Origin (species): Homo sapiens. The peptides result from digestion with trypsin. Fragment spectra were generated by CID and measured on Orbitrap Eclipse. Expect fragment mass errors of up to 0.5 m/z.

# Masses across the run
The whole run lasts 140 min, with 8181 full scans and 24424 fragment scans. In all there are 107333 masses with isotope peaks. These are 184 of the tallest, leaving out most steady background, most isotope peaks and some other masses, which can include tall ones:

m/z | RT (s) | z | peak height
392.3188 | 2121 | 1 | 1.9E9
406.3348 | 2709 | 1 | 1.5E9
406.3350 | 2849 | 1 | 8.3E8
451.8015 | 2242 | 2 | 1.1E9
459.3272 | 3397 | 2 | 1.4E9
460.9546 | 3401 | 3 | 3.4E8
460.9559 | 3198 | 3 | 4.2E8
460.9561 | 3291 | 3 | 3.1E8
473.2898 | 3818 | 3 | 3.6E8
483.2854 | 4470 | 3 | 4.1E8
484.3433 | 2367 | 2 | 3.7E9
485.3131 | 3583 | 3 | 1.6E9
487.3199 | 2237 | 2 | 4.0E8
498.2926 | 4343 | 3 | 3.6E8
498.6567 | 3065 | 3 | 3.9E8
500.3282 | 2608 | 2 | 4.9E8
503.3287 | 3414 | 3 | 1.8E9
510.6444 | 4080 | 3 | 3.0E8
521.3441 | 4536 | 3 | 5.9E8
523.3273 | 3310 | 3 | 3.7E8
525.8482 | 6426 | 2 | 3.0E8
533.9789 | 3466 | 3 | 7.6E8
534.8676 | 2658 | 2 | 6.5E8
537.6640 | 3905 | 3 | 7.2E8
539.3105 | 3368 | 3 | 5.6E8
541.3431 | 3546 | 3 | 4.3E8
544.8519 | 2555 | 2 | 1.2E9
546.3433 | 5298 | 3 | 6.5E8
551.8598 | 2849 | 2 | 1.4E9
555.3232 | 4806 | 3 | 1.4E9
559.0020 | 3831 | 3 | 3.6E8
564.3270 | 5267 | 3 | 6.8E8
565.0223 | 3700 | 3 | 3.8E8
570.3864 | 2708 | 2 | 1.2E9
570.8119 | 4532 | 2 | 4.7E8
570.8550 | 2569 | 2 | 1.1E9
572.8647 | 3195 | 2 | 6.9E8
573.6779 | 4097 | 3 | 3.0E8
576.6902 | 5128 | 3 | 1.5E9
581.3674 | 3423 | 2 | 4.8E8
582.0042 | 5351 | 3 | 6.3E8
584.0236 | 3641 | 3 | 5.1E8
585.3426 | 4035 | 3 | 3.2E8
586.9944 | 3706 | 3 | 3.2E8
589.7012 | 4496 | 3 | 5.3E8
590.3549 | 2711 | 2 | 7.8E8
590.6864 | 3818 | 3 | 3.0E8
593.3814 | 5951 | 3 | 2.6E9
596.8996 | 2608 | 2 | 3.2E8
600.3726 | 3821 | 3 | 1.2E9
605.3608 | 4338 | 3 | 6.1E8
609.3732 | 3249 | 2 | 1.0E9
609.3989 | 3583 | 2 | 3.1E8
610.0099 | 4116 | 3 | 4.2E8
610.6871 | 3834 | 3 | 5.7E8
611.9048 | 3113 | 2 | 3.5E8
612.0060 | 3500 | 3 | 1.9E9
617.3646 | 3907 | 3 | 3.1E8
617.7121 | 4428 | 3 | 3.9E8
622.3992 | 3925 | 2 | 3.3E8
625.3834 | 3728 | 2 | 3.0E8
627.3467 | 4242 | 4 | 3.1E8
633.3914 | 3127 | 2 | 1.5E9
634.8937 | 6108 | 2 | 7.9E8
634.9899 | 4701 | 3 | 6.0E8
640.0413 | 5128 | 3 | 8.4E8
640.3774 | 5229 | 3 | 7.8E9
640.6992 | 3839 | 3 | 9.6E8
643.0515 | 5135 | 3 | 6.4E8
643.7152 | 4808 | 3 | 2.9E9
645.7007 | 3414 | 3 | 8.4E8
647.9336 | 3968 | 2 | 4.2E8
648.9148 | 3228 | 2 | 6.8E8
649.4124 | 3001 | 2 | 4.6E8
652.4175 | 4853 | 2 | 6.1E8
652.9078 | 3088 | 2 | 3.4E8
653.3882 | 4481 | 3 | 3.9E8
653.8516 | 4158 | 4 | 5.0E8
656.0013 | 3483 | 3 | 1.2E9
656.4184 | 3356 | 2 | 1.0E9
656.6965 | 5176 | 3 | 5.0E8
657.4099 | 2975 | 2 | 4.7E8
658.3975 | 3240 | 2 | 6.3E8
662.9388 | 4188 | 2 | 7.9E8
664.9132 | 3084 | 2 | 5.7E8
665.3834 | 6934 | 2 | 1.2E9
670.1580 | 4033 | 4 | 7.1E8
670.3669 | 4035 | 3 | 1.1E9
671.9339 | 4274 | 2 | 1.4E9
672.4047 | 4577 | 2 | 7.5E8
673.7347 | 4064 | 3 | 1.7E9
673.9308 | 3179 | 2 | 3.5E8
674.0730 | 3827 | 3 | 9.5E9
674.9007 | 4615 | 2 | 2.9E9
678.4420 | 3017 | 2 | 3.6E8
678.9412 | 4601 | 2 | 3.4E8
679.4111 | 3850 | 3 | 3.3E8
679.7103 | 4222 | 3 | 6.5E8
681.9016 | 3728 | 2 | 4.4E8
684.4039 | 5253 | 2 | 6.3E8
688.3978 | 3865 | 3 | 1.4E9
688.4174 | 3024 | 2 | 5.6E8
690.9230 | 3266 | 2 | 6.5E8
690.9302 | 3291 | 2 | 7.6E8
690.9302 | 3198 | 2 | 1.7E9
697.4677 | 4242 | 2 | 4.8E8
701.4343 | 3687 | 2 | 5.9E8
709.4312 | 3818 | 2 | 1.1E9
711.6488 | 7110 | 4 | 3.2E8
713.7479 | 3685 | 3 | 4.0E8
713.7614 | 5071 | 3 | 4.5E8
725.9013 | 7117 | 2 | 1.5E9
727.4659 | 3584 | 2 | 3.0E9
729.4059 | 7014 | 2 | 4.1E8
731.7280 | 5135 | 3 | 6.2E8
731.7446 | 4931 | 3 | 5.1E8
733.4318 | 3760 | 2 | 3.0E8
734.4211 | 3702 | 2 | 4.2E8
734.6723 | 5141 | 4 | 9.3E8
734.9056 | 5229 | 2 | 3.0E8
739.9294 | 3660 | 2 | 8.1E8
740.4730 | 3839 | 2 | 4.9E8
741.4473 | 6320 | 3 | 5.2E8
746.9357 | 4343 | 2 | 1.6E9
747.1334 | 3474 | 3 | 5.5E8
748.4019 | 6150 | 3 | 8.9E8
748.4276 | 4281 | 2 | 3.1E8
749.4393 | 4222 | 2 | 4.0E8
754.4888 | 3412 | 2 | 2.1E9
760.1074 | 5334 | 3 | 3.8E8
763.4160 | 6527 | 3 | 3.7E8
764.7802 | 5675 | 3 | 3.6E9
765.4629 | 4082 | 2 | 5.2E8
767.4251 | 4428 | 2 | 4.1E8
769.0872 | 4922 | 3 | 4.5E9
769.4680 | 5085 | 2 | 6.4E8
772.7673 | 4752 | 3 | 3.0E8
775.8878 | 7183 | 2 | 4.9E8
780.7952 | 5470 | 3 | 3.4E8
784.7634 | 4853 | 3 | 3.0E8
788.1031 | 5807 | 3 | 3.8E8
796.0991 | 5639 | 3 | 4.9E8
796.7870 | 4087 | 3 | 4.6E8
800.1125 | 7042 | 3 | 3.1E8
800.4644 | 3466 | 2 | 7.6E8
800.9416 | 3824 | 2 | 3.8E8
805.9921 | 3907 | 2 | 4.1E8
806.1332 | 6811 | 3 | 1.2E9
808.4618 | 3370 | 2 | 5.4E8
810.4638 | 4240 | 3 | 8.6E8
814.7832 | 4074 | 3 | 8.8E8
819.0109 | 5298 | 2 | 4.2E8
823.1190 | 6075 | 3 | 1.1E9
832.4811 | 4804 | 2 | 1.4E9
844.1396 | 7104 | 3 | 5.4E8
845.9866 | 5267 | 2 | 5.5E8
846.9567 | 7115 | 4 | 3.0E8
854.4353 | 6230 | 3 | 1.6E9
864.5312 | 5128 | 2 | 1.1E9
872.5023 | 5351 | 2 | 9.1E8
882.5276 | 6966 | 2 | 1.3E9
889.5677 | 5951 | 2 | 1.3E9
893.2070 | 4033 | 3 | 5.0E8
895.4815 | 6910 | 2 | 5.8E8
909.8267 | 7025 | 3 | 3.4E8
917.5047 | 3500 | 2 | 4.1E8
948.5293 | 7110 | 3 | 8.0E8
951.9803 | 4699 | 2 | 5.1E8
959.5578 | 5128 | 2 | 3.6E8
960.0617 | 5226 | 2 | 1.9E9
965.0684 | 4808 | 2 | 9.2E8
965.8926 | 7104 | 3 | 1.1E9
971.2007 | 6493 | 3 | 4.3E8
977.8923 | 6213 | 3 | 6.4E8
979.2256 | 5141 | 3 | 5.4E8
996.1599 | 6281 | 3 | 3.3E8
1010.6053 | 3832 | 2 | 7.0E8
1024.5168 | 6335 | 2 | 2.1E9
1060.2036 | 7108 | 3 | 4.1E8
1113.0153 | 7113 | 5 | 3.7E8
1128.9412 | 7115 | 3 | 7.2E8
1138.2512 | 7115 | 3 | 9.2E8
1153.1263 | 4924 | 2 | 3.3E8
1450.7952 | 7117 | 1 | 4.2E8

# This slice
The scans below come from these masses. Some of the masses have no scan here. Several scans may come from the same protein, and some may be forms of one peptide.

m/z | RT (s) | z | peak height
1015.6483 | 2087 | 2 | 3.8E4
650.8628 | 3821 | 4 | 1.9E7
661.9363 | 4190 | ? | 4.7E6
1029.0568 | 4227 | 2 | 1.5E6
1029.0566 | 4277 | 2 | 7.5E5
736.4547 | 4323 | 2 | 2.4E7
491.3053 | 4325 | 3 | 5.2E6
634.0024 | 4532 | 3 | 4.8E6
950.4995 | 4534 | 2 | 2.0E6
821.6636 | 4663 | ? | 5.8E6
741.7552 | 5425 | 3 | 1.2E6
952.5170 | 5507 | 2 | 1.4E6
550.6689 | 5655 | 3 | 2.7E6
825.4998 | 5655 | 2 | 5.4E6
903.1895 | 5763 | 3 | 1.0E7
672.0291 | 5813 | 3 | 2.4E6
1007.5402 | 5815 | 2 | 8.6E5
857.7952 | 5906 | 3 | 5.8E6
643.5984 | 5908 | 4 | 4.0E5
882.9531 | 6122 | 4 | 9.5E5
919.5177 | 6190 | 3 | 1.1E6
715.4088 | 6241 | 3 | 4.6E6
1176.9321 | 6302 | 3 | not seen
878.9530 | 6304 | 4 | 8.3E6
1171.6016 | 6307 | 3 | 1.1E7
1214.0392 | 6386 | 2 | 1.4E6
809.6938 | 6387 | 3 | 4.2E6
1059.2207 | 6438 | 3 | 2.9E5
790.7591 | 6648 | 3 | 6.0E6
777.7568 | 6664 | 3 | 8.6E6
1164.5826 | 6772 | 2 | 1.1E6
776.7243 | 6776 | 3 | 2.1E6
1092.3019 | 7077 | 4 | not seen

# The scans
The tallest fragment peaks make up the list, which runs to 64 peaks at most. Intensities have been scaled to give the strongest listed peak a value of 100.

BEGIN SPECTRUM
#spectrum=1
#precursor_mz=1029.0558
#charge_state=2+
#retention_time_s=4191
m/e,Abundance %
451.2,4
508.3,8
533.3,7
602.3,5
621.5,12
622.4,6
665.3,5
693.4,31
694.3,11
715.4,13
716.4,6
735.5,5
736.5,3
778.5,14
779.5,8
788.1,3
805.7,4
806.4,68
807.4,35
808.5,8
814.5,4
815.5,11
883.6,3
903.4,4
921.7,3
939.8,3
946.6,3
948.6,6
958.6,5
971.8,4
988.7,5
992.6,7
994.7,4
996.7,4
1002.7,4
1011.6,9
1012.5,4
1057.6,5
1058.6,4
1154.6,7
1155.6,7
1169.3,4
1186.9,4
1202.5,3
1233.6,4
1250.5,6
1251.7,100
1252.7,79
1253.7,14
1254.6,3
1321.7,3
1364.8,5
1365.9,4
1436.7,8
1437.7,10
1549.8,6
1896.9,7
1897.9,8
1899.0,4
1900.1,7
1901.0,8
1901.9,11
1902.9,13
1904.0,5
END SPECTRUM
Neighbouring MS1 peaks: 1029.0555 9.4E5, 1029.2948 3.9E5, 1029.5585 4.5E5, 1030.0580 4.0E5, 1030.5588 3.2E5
Candidates, best first: {"(+304.21)-PMC(+57.02)IPPSYADLGK(+304.21)": "99%"}
Ion assignments: 451.2 is y(1), 508.3 is y(2), 533.3 is b(2), 621.5 is y(3), 622.4 is y(3) isotope, 665.3 is a(3), 693.4 is b(3), 694.3 is b(3) isotope, 736.5 is y(4), 778.5 is a(4), 806.4 is b(4), 903.4 is b(5), 1057.6 is y(7), 1058.6 is y(7) isotope, 1154.6 is y(8), 1250.5 is b(8), 1251.7 is y(9), 1252.7 is y(9) isotope, 1321.7 is b(9), 1364.8 is y(10), 1365.9 is y(10) isotope, 1436.7 is b(10), 1549.8 is b(11)

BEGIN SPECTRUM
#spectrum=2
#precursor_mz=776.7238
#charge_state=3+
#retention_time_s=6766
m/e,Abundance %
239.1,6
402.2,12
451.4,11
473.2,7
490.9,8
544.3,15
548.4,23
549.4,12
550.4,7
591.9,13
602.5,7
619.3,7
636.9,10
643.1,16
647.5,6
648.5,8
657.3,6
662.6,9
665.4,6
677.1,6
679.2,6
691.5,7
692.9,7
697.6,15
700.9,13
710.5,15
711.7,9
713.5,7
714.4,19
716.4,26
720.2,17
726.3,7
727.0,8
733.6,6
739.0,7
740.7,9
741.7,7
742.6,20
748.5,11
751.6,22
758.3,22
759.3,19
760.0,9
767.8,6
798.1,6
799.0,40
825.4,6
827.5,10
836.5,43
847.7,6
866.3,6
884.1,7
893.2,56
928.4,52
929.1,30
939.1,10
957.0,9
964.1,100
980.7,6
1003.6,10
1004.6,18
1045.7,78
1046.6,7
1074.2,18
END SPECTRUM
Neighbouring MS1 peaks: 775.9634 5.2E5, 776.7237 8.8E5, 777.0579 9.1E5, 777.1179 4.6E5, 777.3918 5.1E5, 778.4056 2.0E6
Candidates, best first: {"(+304.21)-LAAC(+57.02)FLDSM(+15.99)ATLGLAAYGY": "90%"}
Ion assignments: 239.1 is y(2), 402.2 is y(3), 473.2 is y(4), 544.3 is y(5), 591.9 is b(8)(2+), 657.3 is y(6), 665.4 is b(9)(2+), 700.9 is b(10)(2+), 714.4 is y(7), 742.6 is b(11)-18(2+), 751.6 is b(11)(2+), 799.0 is b(12)-18(2+), 827.5 is y(8), 836.5 is b(13)(2+), 884.1 is b(14)-18(2+), 893.2 is b(14)(2+), 928.4 is y(9) or b(15)(2+), 964.1 is b(16)(2+), 980.7 is b(6), 1045.7 is b(17)(2+), 1074.2 is b(18)(2+)

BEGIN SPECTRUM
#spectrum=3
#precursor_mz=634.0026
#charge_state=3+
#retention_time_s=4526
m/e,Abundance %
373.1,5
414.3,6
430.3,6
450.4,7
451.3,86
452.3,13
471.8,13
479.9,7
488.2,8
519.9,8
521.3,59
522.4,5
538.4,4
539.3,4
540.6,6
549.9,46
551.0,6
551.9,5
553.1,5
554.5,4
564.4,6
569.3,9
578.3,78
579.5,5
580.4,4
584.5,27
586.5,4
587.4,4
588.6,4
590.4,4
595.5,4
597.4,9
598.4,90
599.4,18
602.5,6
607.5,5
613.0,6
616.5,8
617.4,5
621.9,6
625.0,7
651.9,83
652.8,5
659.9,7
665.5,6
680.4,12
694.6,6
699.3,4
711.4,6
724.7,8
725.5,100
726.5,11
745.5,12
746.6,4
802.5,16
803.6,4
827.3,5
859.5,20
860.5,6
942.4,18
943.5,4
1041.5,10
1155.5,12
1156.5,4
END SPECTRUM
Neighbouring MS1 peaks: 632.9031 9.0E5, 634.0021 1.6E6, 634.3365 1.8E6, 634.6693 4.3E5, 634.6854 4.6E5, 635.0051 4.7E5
Candidates, best first: {"(+304.21)-SFC(+57.02)GADVGGFFK(+304.21)": "99%"}
Ion assignments: 430.3 is y(5)(2+), 451.3 is y(1), 452.3 is y(1) isotope, 471.8 is b(6)(2+), 479.9 is y(6)(2+), 521.3 is b(7)(2+) or b(2)-18, 539.3 is b(2), 549.9 is b(8)(2+), 569.3 is b(9)-18(2+), 578.3 is b(9)(2+), 598.4 is y(2), 599.4 is y(2) isotope, 651.9 is b(10)(2+), 699.3 is b(3), 725.5 is b(11)(2+), 745.5 is y(3), 746.6 is y(3) isotope, 802.5 is y(4), 803.6 is y(4) isotope, 827.3 is b(5), 859.5 is y(5), 860.5 is y(5) isotope, 942.4 is b(6), 943.5 is b(6) isotope, 1041.5 is b(7), 1155.5 is b(9), 1156.5 is b(9) isotope

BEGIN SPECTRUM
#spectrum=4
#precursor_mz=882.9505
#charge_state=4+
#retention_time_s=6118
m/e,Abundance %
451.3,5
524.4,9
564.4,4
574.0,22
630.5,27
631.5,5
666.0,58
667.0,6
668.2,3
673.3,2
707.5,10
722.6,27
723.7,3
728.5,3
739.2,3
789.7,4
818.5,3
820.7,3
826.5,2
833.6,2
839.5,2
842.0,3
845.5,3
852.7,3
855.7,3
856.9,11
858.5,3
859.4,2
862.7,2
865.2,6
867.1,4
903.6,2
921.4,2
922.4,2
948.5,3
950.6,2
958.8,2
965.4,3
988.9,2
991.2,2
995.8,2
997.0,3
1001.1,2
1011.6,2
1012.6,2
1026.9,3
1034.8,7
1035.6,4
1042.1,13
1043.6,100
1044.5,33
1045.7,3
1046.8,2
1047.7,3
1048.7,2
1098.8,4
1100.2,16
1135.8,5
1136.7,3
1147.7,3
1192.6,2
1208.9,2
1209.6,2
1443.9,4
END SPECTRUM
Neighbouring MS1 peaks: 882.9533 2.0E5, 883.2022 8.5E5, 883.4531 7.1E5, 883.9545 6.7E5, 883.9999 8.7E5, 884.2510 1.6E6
Candidates, best first: {"(+304.21)-WIDTQVVLALPYDTPVPGYMNNTVNTM(+15.99)R": "65%", "(+304.21)-WIDTQVVLALPYDTPVPGYM(+15.99)NNTVNTMR": "20%"}
The site of the modification is ambiguous.
Ion assignments for the leading candidate: 524.4 is b(6)(2+), 574.0 is b(7)(2+), 630.5 is y(10)(2+) or b(8)(2+), 666.0 is b(9)(2+), 707.5 is y(12)(2+), 722.6 is b(10)(2+), 965.4 is y(8), 1043.6 is y(18)(2+), 1047.7 is b(6), 1048.7 is b(6) isotope, 1100.2 is y(19)(2+), 1443.9 is b(10)

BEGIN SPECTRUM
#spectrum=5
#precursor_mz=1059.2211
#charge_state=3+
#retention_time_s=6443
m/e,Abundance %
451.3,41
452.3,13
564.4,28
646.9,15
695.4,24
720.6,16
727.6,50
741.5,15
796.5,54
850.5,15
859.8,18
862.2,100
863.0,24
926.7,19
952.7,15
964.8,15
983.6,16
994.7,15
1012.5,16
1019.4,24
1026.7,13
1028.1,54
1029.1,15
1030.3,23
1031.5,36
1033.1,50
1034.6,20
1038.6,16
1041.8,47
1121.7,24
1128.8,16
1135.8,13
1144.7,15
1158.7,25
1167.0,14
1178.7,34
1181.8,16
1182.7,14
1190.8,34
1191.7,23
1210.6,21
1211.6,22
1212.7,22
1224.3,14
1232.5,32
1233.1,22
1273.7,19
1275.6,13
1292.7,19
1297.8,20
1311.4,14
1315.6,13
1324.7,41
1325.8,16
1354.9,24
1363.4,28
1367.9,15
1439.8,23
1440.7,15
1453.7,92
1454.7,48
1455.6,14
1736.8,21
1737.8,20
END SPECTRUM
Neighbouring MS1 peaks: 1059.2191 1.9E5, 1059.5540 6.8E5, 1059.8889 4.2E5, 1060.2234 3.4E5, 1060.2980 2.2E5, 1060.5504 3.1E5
Candidates, best first: {"(+304.21)-LFVWNDMNEPSVFNGPEVTMLK(+304.21)": "99%"}
Ion assignments: 451.3 is y(1), 452.3 is y(1) isotope, 564.4 is y(2), 646.9 is y(9)(2+), 695.4 is y(3), 720.6 is y(10)(2+), 727.6 is b(9)(2+), 796.5 is y(4), 850.5 is b(4), 862.2 is y(13)(2+), 926.7 is y(14)(2+), 983.6 is y(15)(2+), 1028.1 is b(15)(2+), 1121.7 is y(7), 1178.7 is y(8), 1181.8 is b(18)-18(2+), 1190.8 is b(18)(2+), 1210.6 is b(7), 1232.5 is b(19)-18(2+), 1292.7 is y(9), 1297.8 is b(20)-18(2+) or y(20)-17(2+), 1324.7 is b(8), 1325.8 is b(8) isotope, 1363.4 is b(21)(2+), 1439.8 is y(10), 1440.7 is y(10) isotope, 1453.7 is b(9), 1454.7 is b(9) isotope, 1736.8 is b(12), 1737.8 is b(12) isotope

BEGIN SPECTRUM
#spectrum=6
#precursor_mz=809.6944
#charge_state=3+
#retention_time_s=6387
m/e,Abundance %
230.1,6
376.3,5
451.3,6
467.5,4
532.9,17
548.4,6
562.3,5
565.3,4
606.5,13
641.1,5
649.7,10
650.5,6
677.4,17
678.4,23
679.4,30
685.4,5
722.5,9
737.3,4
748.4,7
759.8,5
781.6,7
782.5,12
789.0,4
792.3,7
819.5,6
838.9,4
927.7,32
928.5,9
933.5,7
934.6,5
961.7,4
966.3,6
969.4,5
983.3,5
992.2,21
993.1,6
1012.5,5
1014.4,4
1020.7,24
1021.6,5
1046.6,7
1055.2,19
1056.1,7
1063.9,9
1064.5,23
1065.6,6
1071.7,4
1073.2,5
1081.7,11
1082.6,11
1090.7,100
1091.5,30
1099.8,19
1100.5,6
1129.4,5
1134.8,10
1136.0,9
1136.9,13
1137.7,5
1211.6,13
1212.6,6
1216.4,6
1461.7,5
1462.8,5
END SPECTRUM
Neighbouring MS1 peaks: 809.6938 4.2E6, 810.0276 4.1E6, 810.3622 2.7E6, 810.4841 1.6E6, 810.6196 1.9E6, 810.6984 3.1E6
Candidates, best first: {"(+304.21)-AWWANMFSYDNYEGSAPN": "90%"}
Ion assignments: 230.1 is y(2), 376.3 is b(1), 532.9 is b(6)(2+), 562.3 is b(2), 606.5 is b(7)(2+), 722.5 is b(9)-18(2+), 737.3 is y(7), 748.4 is b(3), 789.0 is b(10)(2+), 819.5 is b(4), 927.7 is b(12)(2+), 933.5 is b(5), 934.6 is b(5) isotope, 966.3 is y(9), 992.2 is b(13)(2+), 1020.7 is b(14)(2+), 1046.6 is b(6)-18, 1055.2 is b(15)-18(2+), 1063.9 is b(15)(2+), 1064.5 is b(6), 1065.6 is b(6) isotope, 1090.7 is b(16)-18(2+), 1099.8 is b(16)(2+), 1129.4 is y(10), 1211.6 is b(7), 1212.6 is b(7) isotope, 1216.4 is y(11), 1461.7 is b(9), 1462.8 is b(9) isotope

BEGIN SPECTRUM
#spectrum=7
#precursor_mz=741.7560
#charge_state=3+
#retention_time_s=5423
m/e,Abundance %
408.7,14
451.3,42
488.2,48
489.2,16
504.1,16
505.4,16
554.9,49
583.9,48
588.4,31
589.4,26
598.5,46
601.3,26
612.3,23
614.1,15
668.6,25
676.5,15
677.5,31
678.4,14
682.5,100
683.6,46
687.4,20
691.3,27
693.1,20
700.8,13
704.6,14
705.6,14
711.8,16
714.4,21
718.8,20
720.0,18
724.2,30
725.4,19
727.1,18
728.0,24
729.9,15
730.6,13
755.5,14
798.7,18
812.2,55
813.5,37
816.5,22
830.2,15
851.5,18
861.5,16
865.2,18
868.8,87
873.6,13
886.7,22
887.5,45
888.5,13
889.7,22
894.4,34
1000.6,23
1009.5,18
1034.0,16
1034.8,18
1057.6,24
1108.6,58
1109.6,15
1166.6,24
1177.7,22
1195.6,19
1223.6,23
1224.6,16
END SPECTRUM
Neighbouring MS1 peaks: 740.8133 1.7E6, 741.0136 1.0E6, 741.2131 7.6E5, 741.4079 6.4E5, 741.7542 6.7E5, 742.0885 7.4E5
Candidates, best first: {"(+304.21)-LAVVEALGPMSHLLPSER": "99%"}
Ion assignments: 488.2 is y(4), 489.2 is y(4) isotope, 583.9 is y(10)(2+), 588.4 is b(3), 601.3 is y(5), 612.3 is y(11)(2+), 687.4 is b(4), 704.6 is y(13)(2+), 714.4 is y(6), 755.5 is b(12)(2+), 812.2 is b(13)(2+), 816.5 is b(5), 851.5 is y(7), 868.8 is b(14)(2+), 887.5 is b(6), 888.5 is b(6) isotope, 1000.6 is b(7), 1057.6 is b(8), 1166.6 is y(10), 1223.6 is y(11), 1224.6 is y(11) isotope

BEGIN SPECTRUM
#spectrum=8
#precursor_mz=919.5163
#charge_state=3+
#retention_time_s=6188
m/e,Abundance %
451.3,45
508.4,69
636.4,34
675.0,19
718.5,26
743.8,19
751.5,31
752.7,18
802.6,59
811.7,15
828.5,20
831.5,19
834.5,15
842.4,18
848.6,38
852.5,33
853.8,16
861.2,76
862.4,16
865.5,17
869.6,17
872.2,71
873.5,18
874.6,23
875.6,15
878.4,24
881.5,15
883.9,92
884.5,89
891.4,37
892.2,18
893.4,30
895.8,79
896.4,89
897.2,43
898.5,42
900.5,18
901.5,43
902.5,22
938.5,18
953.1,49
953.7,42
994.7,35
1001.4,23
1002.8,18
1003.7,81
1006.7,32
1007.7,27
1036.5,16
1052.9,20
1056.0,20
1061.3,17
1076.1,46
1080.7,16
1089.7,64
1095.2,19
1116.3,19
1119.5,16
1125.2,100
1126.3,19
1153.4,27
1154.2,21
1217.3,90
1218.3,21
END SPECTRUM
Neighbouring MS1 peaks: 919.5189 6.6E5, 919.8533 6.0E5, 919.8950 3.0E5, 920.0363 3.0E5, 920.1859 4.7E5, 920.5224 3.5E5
Candidates, best first: {"(+304.21)-LITTNDC(+57.02)ILSSVVALTN(+0.98)GAGK(+304.21)": "70%"}
Ion assignments: 451.3 is y(1), 508.4 is y(2), 636.4 is y(4), 718.5 is b(10)(2+), 751.5 is y(5), 802.6 is b(12)-18(2+), 811.7 is b(12)(2+), 834.5 is y(6)-18, 852.5 is y(6), 861.2 is b(13)(2+), 896.4 is b(14)(2+), 898.5 is y(15)(2+), 953.1 is b(15)(2+), 994.7 is b(16)-18(2+), 1003.7 is b(16)(2+), 1036.5 is y(8), 1061.3 is b(17)(2+), 1080.7 is b(18)-18(2+), 1089.7 is b(18)(2+), 1116.3 is b(19)-18(2+), 1125.2 is b(19)(2+)

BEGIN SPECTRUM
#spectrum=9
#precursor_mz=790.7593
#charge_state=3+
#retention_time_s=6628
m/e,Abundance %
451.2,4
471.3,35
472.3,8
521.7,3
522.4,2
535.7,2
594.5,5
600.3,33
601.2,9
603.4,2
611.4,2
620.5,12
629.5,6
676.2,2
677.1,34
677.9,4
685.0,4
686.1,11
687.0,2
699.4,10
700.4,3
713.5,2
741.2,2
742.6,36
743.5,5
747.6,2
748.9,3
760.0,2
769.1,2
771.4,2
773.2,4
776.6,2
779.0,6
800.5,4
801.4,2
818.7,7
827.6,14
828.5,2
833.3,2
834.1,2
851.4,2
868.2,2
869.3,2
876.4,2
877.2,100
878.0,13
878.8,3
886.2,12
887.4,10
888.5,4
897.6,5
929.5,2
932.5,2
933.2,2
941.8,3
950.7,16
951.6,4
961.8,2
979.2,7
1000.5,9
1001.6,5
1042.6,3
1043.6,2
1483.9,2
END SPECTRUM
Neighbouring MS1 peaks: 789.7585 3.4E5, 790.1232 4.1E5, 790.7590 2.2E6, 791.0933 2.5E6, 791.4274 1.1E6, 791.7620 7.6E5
Candidates, best first: {"(+304.21)-YAENFIQSIISTVEPAQR": "99%"}
Ion assignments: 471.3 is y(4), 472.3 is y(4) isotope, 600.3 is y(5), 601.2 is y(5) isotope, 677.1 is b(9)-18(2+), 686.1 is b(9)(2+), 699.4 is y(6), 700.4 is y(6) isotope, 742.6 is b(10)(2+), 800.5 is y(7), 801.4 is y(7) isotope, 827.6 is b(12)-18(2+), 877.2 is b(13)-18(2+), 886.2 is b(13)(2+), 887.4 is y(8), 888.5 is y(8) isotope, 929.5 is b(5), 950.7 is b(14)(2+), 1000.5 is y(9), 1001.6 is y(9) isotope, 1042.6 is b(6), 1043.6 is b(6) isotope, 1483.9 is b(10)

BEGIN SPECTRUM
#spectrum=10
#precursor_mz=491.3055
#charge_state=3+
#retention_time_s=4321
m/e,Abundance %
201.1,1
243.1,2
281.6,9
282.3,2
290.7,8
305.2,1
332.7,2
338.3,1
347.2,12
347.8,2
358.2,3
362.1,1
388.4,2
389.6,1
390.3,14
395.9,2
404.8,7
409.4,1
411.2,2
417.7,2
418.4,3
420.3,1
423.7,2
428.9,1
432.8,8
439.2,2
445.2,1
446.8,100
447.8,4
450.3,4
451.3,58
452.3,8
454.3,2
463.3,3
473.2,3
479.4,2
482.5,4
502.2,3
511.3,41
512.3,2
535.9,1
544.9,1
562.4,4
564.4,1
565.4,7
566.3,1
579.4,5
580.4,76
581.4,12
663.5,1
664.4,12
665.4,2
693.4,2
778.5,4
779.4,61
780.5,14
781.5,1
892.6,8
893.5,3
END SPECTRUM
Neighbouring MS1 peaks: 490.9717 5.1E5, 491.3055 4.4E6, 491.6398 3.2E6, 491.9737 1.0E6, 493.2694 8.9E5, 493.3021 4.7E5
Candidates, best first: {"(+304.21)-IFVDIEK(+304.21)": "99%"}
Ion assignments: 290.7 is y(2)(2+), 347.2 is y(3)(2+), 390.3 is a(1) or b(4)(2+), 404.8 is y(4)(2+), 418.4 is b(1), 446.8 is b(5)(2+), 451.3 is y(1), 452.3 is y(1) isotope, 511.3 is b(6)(2+), 562.4 is y(2)-18, 565.4 is b(2), 566.3 is b(2) isotope, 580.4 is y(2), 581.4 is y(2) isotope, 664.4 is b(3), 665.4 is b(3) isotope, 779.4 is b(4), 780.5 is b(4) isotope, 892.6 is b(5), 893.5 is b(5) isotope

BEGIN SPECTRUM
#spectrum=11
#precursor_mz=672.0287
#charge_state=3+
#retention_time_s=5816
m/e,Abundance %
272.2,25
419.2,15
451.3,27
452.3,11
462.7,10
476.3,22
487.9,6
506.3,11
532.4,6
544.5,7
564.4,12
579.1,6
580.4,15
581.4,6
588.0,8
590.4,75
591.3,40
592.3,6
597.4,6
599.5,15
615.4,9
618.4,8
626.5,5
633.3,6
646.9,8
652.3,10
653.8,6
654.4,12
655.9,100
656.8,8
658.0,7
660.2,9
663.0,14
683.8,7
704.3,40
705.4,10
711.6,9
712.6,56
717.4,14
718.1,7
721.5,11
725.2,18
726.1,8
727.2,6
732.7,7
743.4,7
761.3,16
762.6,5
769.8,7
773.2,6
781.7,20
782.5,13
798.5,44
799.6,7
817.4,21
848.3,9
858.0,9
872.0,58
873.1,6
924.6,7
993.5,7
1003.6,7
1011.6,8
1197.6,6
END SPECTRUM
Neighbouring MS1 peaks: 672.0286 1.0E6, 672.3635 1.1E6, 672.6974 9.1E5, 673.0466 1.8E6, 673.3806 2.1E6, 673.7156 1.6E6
Candidates, best first: {"(+304.21)-NLTQYSWLLDGFPR": "99%"}
Ion assignments: 272.2 is y(2), 419.2 is y(3) or b(1), 462.7 is b(5)(2+), 476.3 is y(4), 506.3 is b(6)(2+), 532.4 is b(2), 590.4 is b(7)-18(2+), 599.5 is b(7)(2+), 615.4 is b(3)-18, 618.4 is y(10)-18(2+), 633.3 is b(3), 646.9 is b(8)-18(2+), 655.9 is b(8)(2+), 704.3 is y(6), 705.4 is y(6) isotope, 712.6 is b(9)(2+), 743.4 is b(4)-18, 798.5 is y(13)(2+) or b(11)(2+), 817.4 is y(7), 872.0 is b(12)(2+), 924.6 is b(5), 993.5 is b(6)-18, 1003.6 is y(8), 1011.6 is b(6), 1197.6 is b(7)

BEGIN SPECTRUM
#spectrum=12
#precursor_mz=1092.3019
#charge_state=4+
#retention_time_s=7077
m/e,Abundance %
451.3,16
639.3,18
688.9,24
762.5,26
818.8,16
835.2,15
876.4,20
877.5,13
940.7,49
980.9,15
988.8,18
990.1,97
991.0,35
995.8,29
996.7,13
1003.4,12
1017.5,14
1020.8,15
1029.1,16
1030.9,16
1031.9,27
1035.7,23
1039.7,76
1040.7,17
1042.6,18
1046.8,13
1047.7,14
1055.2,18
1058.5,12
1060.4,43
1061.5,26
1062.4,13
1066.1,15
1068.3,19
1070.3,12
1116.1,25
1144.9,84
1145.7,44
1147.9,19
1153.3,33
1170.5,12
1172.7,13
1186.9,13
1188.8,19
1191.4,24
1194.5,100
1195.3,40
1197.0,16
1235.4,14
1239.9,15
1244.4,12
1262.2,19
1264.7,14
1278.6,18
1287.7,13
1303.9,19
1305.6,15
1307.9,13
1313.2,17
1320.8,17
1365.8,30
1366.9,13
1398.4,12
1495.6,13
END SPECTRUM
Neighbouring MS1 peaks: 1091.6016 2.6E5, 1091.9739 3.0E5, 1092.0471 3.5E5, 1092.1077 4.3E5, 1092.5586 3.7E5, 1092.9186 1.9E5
Candidates, best first: {"(+304.21)-VC(+57.02)HGDC(+57.02)EDVFLDQVVGGLAPLLLHLQDPQATVASAC(+57.02)R with an M+1 precursor": "90%"}
Ion assignments: 639.3 is b(8)(2+), 688.9 is b(9)(2+), 762.5 is b(10)(2+), 876.4 is b(12)(2+), 940.7 is b(13)(2+), 990.1 is b(14)(2+), 995.8 is y(18)(2+), 1039.7 is b(15)(2+), 1042.6 is y(10)-18, 1060.4 is y(10), 1061.5 is y(10) isotope, 1068.3 is b(16)(2+), 1116.1 is y(21)(2+), 1144.9 is y(22)(2+), 1153.3 is b(18)(2+), 1188.8 is b(19)(2+), 1194.5 is y(23)(2+), 1303.9 is y(12), 1307.9 is y(25)(2+), 1495.6 is y(28)(2+) or a(10)

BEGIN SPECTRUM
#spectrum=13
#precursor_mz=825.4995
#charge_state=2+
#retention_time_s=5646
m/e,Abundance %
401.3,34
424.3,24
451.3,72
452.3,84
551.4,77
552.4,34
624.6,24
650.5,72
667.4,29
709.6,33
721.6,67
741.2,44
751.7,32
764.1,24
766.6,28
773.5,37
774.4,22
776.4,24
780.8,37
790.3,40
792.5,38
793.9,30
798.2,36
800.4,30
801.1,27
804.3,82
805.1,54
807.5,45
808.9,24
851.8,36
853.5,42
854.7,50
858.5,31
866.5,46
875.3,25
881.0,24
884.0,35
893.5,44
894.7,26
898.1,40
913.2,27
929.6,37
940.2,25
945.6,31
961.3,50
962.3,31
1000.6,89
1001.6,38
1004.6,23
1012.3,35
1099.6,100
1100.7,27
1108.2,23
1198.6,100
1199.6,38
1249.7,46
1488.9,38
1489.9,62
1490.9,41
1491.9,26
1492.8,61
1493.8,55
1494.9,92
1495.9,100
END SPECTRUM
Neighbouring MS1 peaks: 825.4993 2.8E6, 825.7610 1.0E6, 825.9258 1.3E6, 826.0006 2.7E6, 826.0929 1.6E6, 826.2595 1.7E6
Candidates, best first: {"(+304.21)-FVVAATLQDIIR": "99%"}
Ion assignments: 401.3 is y(3), 424.3 is a(1), 452.3 is b(1), 551.4 is b(2), 552.4 is b(2) isotope, 650.5 is b(3), 721.6 is b(4), 792.5 is b(5), 858.5 is y(7), 893.5 is b(6), 894.7 is b(6) isotope, 929.6 is y(8), 1000.6 is y(9), 1001.6 is y(9) isotope, 1099.6 is y(10), 1100.7 is y(10) isotope, 1198.6 is y(11), 1199.6 is y(11) isotope, 1249.7 is b(9)

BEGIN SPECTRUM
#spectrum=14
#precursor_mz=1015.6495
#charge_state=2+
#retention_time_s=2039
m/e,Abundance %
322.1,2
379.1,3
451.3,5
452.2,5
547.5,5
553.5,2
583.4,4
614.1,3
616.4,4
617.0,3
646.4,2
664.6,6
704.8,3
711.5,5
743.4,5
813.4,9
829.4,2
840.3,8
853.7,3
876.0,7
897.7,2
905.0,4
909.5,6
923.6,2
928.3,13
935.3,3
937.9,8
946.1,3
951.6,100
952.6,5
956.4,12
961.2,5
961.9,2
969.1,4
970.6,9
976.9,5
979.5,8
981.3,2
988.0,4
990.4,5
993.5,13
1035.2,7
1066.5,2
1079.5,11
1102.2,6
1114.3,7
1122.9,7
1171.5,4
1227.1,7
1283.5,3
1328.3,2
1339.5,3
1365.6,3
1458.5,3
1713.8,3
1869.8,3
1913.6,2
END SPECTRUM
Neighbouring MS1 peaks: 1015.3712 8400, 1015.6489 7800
Candidates, best first: none found

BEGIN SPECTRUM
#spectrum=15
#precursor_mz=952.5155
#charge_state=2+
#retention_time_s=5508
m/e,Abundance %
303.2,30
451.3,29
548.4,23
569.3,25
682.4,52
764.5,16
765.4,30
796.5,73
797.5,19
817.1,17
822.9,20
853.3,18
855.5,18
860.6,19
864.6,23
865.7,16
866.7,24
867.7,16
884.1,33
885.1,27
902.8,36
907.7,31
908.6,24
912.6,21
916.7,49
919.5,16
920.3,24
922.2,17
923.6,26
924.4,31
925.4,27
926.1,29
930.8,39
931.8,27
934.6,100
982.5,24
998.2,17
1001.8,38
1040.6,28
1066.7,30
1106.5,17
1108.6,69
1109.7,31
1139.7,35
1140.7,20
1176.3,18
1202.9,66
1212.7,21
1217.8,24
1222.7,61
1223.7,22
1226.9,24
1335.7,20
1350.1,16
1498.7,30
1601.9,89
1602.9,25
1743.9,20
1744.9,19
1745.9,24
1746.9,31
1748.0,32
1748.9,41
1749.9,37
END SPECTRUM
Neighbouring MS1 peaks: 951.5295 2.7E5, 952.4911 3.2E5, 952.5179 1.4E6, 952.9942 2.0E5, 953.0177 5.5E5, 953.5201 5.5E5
Candidates, best first: {"(+304.21)-TYINPFVSFIDQR": "90%", "(+304.21)-TYINPFVSFLDQR": "5%"}
The sequence fits with Ile and with Leu.
Ion assignments for the leading candidate: 303.2 is y(2), 569.3 is b(2), 682.4 is b(3), 765.4 is y(6), 796.5 is b(4), 797.5 is b(4) isotope, 864.6 is y(7), 1040.6 is b(6), 1108.6 is y(9), 1109.7 is y(9) isotope, 1139.7 is b(7), 1140.7 is b(7) isotope, 1222.7 is y(10), 1223.7 is y(10) isotope, 1335.7 is y(11), 1498.7 is y(12), 1601.9 is b(11), 1602.9 is b(11) isotope

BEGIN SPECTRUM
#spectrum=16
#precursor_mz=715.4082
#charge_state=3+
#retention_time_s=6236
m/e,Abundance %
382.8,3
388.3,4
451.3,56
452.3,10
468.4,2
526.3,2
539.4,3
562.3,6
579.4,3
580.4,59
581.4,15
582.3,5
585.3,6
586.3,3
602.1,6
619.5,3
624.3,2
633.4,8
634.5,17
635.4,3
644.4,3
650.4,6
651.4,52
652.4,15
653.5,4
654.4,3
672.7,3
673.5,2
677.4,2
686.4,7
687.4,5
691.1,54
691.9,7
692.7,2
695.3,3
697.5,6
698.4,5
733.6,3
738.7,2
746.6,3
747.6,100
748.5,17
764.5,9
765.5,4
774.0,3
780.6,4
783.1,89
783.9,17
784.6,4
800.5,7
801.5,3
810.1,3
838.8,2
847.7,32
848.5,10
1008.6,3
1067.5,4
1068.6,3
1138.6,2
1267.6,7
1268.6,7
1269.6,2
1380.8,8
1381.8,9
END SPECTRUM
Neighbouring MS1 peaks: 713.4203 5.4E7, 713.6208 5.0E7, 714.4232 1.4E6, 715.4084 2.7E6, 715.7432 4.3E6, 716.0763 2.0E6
Candidates, best first: {"WLLLC(+57.02)NPGLAELIAEK(+304.21)": "99%"}
Ion assignments: 382.8 is y(4)(2+), 451.3 is y(1), 452.3 is y(1) isotope, 526.3 is b(4), 539.4 is y(7)(2+), 562.3 is y(2)-18, 580.4 is y(2), 581.4 is y(2) isotope, 624.3 is y(9)(2+), 633.4 is y(3)-18, 634.5 is b(11)(2+), 651.4 is y(3), 652.4 is y(3) isotope, 686.4 is b(5), 691.1 is b(12)(2+), 747.6 is b(13)(2+), 764.5 is y(4), 765.5 is y(4) isotope, 783.1 is b(14)(2+), 800.5 is b(6), 801.5 is b(6) isotope, 810.1 is y(12)(2+), 847.7 is b(15)(2+), 1067.5 is b(9), 1068.6 is b(9) isotope, 1138.6 is b(10), 1267.6 is b(11), 1268.6 is b(11) isotope, 1380.8 is b(12)

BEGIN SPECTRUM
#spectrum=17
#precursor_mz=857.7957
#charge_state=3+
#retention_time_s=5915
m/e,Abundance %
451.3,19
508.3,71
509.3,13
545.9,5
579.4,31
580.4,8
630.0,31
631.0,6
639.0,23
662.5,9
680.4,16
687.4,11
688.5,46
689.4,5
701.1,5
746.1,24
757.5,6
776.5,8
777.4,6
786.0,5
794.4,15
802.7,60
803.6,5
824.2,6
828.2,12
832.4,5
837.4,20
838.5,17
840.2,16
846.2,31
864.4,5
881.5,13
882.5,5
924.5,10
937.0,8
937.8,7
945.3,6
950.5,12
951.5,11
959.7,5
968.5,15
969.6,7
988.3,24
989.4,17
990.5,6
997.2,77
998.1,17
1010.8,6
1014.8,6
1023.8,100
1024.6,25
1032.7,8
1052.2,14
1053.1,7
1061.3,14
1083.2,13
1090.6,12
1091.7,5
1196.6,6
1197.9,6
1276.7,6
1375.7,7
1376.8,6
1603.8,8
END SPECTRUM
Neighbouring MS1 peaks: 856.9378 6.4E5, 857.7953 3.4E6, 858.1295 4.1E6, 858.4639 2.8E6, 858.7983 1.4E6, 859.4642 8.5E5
Candidates, best first: {"(+304.21)-WLNAAETWVDISSNTAGK(+304.21)": "99%"}
Ion assignments: 451.3 is y(1), 508.3 is y(2), 509.3 is y(2) isotope, 579.4 is y(3), 580.4 is y(3) isotope, 639.0 is b(8)(2+), 680.4 is y(4), 688.5 is b(9)(2+), 746.1 is b(10)(2+), 776.5 is y(5)-18, 794.4 is y(5), 802.7 is b(11)(2+), 837.4 is b(12)-18(2+) or b(12)-17(2+), 846.2 is b(12)(2+), 864.4 is y(6)-17, 881.5 is y(6), 882.5 is y(6) isotope, 950.5 is y(7)-18, 968.5 is y(7), 969.6 is y(7) isotope, 988.3 is b(15)-18(2+), 997.2 is b(15)(2+), 1023.8 is b(16)-18(2+), 1052.2 is b(17)-18(2+), 1061.3 is b(17)(2+), 1090.6 is b(7), 1091.7 is b(7) isotope, 1196.6 is y(9), 1276.7 is b(8), 1375.7 is b(9), 1376.8 is b(9) isotope, 1603.8 is b(11)

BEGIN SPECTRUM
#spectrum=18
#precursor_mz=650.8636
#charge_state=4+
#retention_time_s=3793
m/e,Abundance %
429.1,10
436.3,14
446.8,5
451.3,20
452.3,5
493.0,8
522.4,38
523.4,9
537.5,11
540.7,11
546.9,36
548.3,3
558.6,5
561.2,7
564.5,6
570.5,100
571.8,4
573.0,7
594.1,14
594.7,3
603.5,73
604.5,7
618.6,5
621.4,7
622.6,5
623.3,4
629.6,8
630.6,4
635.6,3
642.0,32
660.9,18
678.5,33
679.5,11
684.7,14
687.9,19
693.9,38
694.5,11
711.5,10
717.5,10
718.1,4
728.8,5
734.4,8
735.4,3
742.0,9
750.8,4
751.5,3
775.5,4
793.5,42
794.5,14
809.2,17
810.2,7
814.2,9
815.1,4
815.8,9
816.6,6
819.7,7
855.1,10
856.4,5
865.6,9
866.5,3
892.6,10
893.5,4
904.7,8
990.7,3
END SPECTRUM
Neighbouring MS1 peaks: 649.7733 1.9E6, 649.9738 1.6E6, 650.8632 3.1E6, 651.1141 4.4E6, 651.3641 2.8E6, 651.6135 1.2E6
Candidates, best first: {"(+304.21)-INMAHLC(+57.02)IVGSHAVN(+0.98)GVAK(+304.21)": "95%"}
Ion assignments: 436.3 is b(5)(2+), 451.3 is y(1), 452.3 is y(1) isotope, 493.0 is b(6)(2+), 522.4 is y(2), 523.4 is y(2) isotope, 546.9 is b(12)(3+), 570.5 is b(13)(3+), 603.5 is b(14)(3+) or y(3)-18, 621.4 is y(3), 642.0 is b(15)(3+), 660.9 is b(16)(3+), 678.5 is y(4), 679.5 is y(4) isotope, 693.9 is b(17)(3+), 717.5 is b(4)-17 or b(18)(3+), 734.4 is b(4), 735.4 is b(4) isotope, 742.0 is b(11)-18(2+), 775.5 is y(5)-18, 793.5 is y(5), 794.5 is y(5) isotope, 809.2 is y(13)(2+), 855.1 is b(13)(2+), 865.6 is y(14)(2+), 892.6 is y(6), 893.5 is y(6) isotope, 904.7 is b(14)(2+), 990.7 is b(16)(2+)

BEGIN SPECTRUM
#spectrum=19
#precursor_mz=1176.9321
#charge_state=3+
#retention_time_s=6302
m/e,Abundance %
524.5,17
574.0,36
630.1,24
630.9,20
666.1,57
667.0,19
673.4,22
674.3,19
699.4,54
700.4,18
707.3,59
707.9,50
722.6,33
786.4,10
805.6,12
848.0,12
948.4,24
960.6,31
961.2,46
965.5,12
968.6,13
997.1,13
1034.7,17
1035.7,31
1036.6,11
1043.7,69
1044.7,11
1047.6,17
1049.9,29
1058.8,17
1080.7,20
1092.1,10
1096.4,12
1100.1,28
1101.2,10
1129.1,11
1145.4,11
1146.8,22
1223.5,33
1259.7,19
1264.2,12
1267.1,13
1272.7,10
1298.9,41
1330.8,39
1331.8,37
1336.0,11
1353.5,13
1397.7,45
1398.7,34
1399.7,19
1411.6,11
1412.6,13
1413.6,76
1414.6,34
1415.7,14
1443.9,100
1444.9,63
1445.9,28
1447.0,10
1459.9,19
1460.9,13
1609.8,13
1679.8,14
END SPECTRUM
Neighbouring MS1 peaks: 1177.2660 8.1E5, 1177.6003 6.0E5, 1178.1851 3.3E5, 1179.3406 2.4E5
Candidates, best first: {"(+304.21)-WIDTQVVLALPYDTPVPGYMNNTVNTM(+15.99)R": "85%", "(+304.21)-WIDTQVVLALPYDTPVPGYM(+15.99)NNTVNTMR": "5%"}
The site of the modification is ambiguous.
Ion assignments for the leading candidate: 524.5 is b(6)(2+), 574.0 is b(7)(2+), 666.1 is b(9)(2+), 707.3 is y(12)(2+), 722.6 is b(10)(2+), 805.6 is y(14)(2+), 948.4 is b(5) or y(8)-17, 960.6 is b(14)(2+), 965.5 is y(8), 1043.7 is y(18)(2+), 1047.6 is b(6), 1049.9 is b(16)-18(2+), 1058.8 is b(16)(2+), 1096.4 is y(9), 1100.1 is y(19)(2+), 1146.8 is b(7), 1259.7 is b(8) or y(10), 1330.8 is b(9), 1331.8 is b(9) isotope, 1413.6 is y(12), 1414.6 is y(12) isotope, 1443.9 is b(10), 1444.9 is b(10) isotope, 1609.8 is y(14)

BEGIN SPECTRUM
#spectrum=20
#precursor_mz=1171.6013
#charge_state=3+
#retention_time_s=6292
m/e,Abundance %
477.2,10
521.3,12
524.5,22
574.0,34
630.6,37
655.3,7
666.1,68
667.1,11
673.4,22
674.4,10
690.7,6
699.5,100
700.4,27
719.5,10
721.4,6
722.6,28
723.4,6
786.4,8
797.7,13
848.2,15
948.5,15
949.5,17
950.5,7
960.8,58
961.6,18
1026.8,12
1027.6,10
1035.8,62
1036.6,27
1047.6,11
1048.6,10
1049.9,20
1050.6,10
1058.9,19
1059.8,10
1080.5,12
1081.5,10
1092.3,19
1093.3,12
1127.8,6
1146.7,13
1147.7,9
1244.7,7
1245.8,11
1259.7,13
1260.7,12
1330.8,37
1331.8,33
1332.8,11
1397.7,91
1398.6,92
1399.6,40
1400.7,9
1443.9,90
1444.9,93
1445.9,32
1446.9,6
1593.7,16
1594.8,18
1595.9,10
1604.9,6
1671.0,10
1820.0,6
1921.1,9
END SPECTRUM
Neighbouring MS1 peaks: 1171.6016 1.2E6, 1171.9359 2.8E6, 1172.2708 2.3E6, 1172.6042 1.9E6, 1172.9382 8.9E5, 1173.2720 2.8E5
Compared with scan 19, this peptide measures about 15.99 Da lighter. Shared peaks include that scan's b(7), b(7)(2+), b(9), b(9)(2+), b(10), b(10)(2+), b(14)(2+) and b(16)(2+). Moved by the same mass, divided by the ion's charge: scan 19's y(8) to 949.5, y(9) to 1080.5, y(12) to 1397.7, y(12)(2+) to 699.5, y(14) to 1593.7.
Candidates, best first: {"(+304.21)-WIDTQVVLALPYDTPVPGYMNNTVNTMR": "99%"}
Ion assignments: 521.3 is y(4), 524.5 is b(6)(2+), 574.0 is b(7)(2+), 630.6 is b(8)(2+), 666.1 is b(9)(2+), 699.5 is y(12)(2+), 719.5 is b(3), 721.4 is y(6), 722.6 is b(10)(2+), 797.7 is y(14)(2+), 848.2 is y(15)(2+), 948.5 is b(5), 949.5 is y(8), 950.5 is y(8) isotope, 960.8 is b(14)(2+), 1035.8 is y(18)(2+), 1047.6 is b(6), 1049.9 is b(16)-18(2+), 1058.9 is b(16)(2+), 1080.5 is y(9), 1081.5 is y(9) isotope, 1092.3 is y(19)(2+), 1127.8 is y(20)(2+), 1146.7 is b(7), 1147.7 is b(7) isotope, 1259.7 is b(8), 1260.7 is b(8) isotope, 1330.8 is b(9), 1331.8 is b(9) isotope, 1397.7 is y(12), 1398.6 is y(12) isotope, 1443.9 is b(10), 1444.9 is b(10) isotope, 1593.7 is y(14), 1594.8 is y(14) isotope

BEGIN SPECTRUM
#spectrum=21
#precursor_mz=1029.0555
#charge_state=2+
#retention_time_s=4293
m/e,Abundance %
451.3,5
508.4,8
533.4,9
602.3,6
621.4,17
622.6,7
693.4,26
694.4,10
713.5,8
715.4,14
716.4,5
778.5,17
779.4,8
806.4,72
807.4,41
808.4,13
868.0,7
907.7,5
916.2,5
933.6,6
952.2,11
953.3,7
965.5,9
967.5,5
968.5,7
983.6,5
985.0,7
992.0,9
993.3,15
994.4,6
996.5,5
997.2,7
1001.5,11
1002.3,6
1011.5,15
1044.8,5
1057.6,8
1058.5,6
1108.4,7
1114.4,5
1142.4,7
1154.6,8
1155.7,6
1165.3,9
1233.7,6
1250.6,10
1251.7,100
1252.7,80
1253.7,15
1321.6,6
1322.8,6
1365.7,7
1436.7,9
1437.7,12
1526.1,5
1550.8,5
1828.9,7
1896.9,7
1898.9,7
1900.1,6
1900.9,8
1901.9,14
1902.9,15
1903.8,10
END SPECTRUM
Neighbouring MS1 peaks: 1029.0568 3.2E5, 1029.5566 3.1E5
Same precursor as scan 1, but 2 min later. Shared peaks include scan 1's b(9), b(10), y(1), y(2), y(3), y(7), y(8) and y(9).
Candidates, best first: {"(+304.21)-PMC(+57.02)IPPSYADLGK(+304.21)": "99%"}
Ion assignments: 451.3 is y(1), 508.4 is y(2), 533.4 is b(2), 621.4 is y(3), 622.6 is y(3) isotope, 693.4 is b(3), 694.4 is b(3) isotope, 778.5 is a(4), 806.4 is b(4), 1057.6 is y(7), 1058.5 is y(7) isotope, 1154.6 is y(8), 1155.7 is y(8) isotope, 1233.7 is y(9)-18, 1250.6 is b(8), 1251.7 is y(9), 1252.7 is y(9) isotope, 1321.6 is b(9), 1436.7 is b(10)

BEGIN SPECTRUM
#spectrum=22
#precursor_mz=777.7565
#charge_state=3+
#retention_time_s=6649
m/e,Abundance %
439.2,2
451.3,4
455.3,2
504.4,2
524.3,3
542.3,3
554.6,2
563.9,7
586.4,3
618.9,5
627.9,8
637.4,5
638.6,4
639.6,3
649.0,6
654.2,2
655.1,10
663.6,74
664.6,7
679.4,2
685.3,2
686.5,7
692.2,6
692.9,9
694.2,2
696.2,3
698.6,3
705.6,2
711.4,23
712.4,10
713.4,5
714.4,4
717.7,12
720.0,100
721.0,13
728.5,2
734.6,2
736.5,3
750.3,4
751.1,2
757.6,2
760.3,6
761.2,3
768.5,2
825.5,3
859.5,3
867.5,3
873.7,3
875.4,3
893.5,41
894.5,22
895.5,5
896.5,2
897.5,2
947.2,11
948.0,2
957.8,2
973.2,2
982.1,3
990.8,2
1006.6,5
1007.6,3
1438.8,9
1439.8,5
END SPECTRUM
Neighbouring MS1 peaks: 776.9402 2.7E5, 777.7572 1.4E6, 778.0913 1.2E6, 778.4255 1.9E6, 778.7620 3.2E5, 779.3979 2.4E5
Candidates, best first: {"(+304.21)-QYASLTGTQALPPLFSLGY": "90%"}
Ion assignments: 586.4 is y(5), 618.9 is b(9)-18(2+), 627.9 is b(9)(2+), 663.6 is b(10)(2+), 711.4 is b(11)-18(2+) or b(11)-17(2+), 720.0 is b(11)(2+), 736.5 is b(4)-18, 867.5 is b(5), 873.7 is b(14)(2+), 875.4 is y(8)-18, 893.5 is y(8), 894.5 is y(8) isotope, 947.2 is b(15)(2+), 990.8 is b(16)(2+), 1006.6 is y(9), 1438.8 is b(11), 1439.8 is b(11) isotope

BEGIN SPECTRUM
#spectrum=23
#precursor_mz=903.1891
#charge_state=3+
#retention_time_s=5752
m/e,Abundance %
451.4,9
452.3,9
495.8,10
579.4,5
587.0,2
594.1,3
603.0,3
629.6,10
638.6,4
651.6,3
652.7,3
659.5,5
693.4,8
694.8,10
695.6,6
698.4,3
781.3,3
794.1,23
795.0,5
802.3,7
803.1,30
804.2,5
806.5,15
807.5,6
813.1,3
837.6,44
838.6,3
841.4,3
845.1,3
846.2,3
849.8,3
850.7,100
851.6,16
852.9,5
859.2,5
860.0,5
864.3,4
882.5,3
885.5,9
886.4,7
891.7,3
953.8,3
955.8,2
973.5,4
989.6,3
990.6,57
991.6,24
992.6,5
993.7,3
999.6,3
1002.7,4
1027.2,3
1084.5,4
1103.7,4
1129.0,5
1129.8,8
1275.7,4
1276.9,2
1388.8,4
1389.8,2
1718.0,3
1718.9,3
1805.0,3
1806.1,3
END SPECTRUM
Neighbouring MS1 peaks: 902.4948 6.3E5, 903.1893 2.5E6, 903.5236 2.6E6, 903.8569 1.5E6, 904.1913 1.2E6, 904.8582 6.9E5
Candidates, best first: {"(+304.21)-IQIFPVDSAIDTISPLNQK(+304.21)": "99%"}
Ion assignments: 451.4 is y(1), 452.3 is y(5)(2+) or b(5)(2+), 495.8 is y(6)(2+), 579.4 is y(2), 629.6 is b(9)-18(2+), 638.6 is b(9)(2+), 659.5 is b(3), 693.4 is y(3), 694.8 is b(10)(2+), 794.1 is b(12)-18(2+), 803.1 is b(12)(2+), 806.5 is y(4) or b(4), 850.7 is b(13)-18(2+), 885.5 is b(5)-18 or y(5)-18, 990.6 is y(6), 991.6 is y(6) isotope, 1002.7 is b(6), 1103.7 is y(7), 1275.7 is b(9), 1276.9 is b(9) isotope, 1388.8 is b(10), 1389.8 is b(10) isotope, 1718.0 is b(13), 1718.9 is b(13) isotope

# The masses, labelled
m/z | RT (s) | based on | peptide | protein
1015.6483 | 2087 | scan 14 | unknown | -
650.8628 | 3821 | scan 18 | (+304.21)-INMAHLC(+57.02)IVGSHAVN(+0.98)GVAK(+304.21) | PYGL
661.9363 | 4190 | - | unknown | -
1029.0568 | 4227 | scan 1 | (+304.21)-PMC(+57.02)IPPSYADLGK(+304.21) | VDAC2
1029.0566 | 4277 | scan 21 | (+304.21)-PMC(+57.02)IPPSYADLGK(+304.21) | VDAC2
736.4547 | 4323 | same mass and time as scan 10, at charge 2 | (+304.21)-IFVDIEK(+304.21) | PYGL
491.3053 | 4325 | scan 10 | (+304.21)-IFVDIEK(+304.21) | PYGL
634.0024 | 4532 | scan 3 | (+304.21)-SFC(+57.02)GADVGGFFK(+304.21) | GANAB
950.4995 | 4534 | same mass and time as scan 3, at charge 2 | (+304.21)-SFC(+57.02)GADVGGFFK(+304.21) | GANAB
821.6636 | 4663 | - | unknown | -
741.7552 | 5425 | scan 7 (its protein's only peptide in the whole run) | (+304.21)-LAVVEALGPMSHLLPSER | MROH1 (rests on one peptide)
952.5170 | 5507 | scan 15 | (+304.21)-TYINPFVSFIDQR | SEC24B (or a close relative)
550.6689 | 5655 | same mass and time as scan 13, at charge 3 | (+304.21)-FVVAATLQDIIR | PYGL (or a close relative)
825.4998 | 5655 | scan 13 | (+304.21)-FVVAATLQDIIR | PYGL (or a close relative)
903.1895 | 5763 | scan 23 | (+304.21)-IQIFPVDSAIDTISPLNQK(+304.21) | PPP1R21
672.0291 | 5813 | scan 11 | (+304.21)-NLTQYSWLLDGFPR | AK3
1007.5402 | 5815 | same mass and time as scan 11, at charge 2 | (+304.21)-NLTQYSWLLDGFPR | AK3
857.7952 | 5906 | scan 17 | (+304.21)-WLNAAETWVDISSNTAGK(+304.21) | GANAB
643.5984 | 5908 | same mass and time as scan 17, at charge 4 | (+304.21)-WLNAAETWVDISSNTAGK(+304.21) | GANAB
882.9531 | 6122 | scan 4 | (+304.21)-WIDTQVVLALPYDTPVPGYMNNTVNTM(+15.99)R (site uncertain) | PYGL
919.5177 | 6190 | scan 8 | (+304.21)-LITTNDC(+57.02)ILSSVVALTN(+0.98)GAGK(+304.21) (uncertain) | PPP1R21, if the peptide is right
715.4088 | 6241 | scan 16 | WLLLC(+57.02)NPGLAELIAEK(+304.21) | PYGL
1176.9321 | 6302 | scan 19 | (+304.21)-WIDTQVVLALPYDTPVPGYMNNTVNTM(+15.99)R (site uncertain) | PYGL
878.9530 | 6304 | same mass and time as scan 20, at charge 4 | (+304.21)-WIDTQVVLALPYDTPVPGYMNNTVNTMR | PYGL
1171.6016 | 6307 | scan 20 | (+304.21)-WIDTQVVLALPYDTPVPGYMNNTVNTMR | PYGL
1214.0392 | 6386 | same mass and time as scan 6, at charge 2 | (+304.21)-AWWANMFSYDNYEGSAPN | GANAB
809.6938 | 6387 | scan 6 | (+304.21)-AWWANMFSYDNYEGSAPN | GANAB
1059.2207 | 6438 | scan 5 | (+304.21)-LFVWNDMNEPSVFNGPEVTMLK(+304.21) | GANAB
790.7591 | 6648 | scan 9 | (+304.21)-YAENFIQSIISTVEPAQR | PGM1
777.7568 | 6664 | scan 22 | (+304.21)-QYASLTGTQALPPLFSLGY | GANAB
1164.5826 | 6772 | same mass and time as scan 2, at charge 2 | (+304.21)-LAAC(+57.02)FLDSM(+15.99)ATLGLAAYGY | PYGL (or a close relative)
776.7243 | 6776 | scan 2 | (+304.21)-LAAC(+57.02)FLDSM(+15.99)ATLGLAAYGY | PYGL (or a close relative)
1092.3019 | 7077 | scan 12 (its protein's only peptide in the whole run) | (+304.21)-VC(+57.02)HGDC(+57.02)EDVFLDQVVGGLAPLLLHLQDPQATVASAC(+57.02)R with an M+1 precursor | MROH1 (rests on one peptide)

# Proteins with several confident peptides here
- Scans 2, 4, 10, 13, 16, 18, 19 and 20: 6 peptides of Glycogen phosphorylase, liver form (PYGL, P06737). These scans cover residues 140-158, 216-243, 299-310, 353-359, 440-458 and 492-507 of its 847 residues. 2 of the peptides could also come from a close relative.
- Scans 3, 5, 6, 17 and 22: 5 peptides of Neutral alpha-glucosidase AB (GANAB, Q14697). These scans cover residues 315-332, 378-396, 519-558 and 642-653 of its 944 residues.
- Scans 7 and 12: 2 peptides of Maestro heat-like repeat-containing protein family member 1 (MROH1, Q8NDA8). These scans cover residues 241-258 and 1479-1515 of its 1641 residues.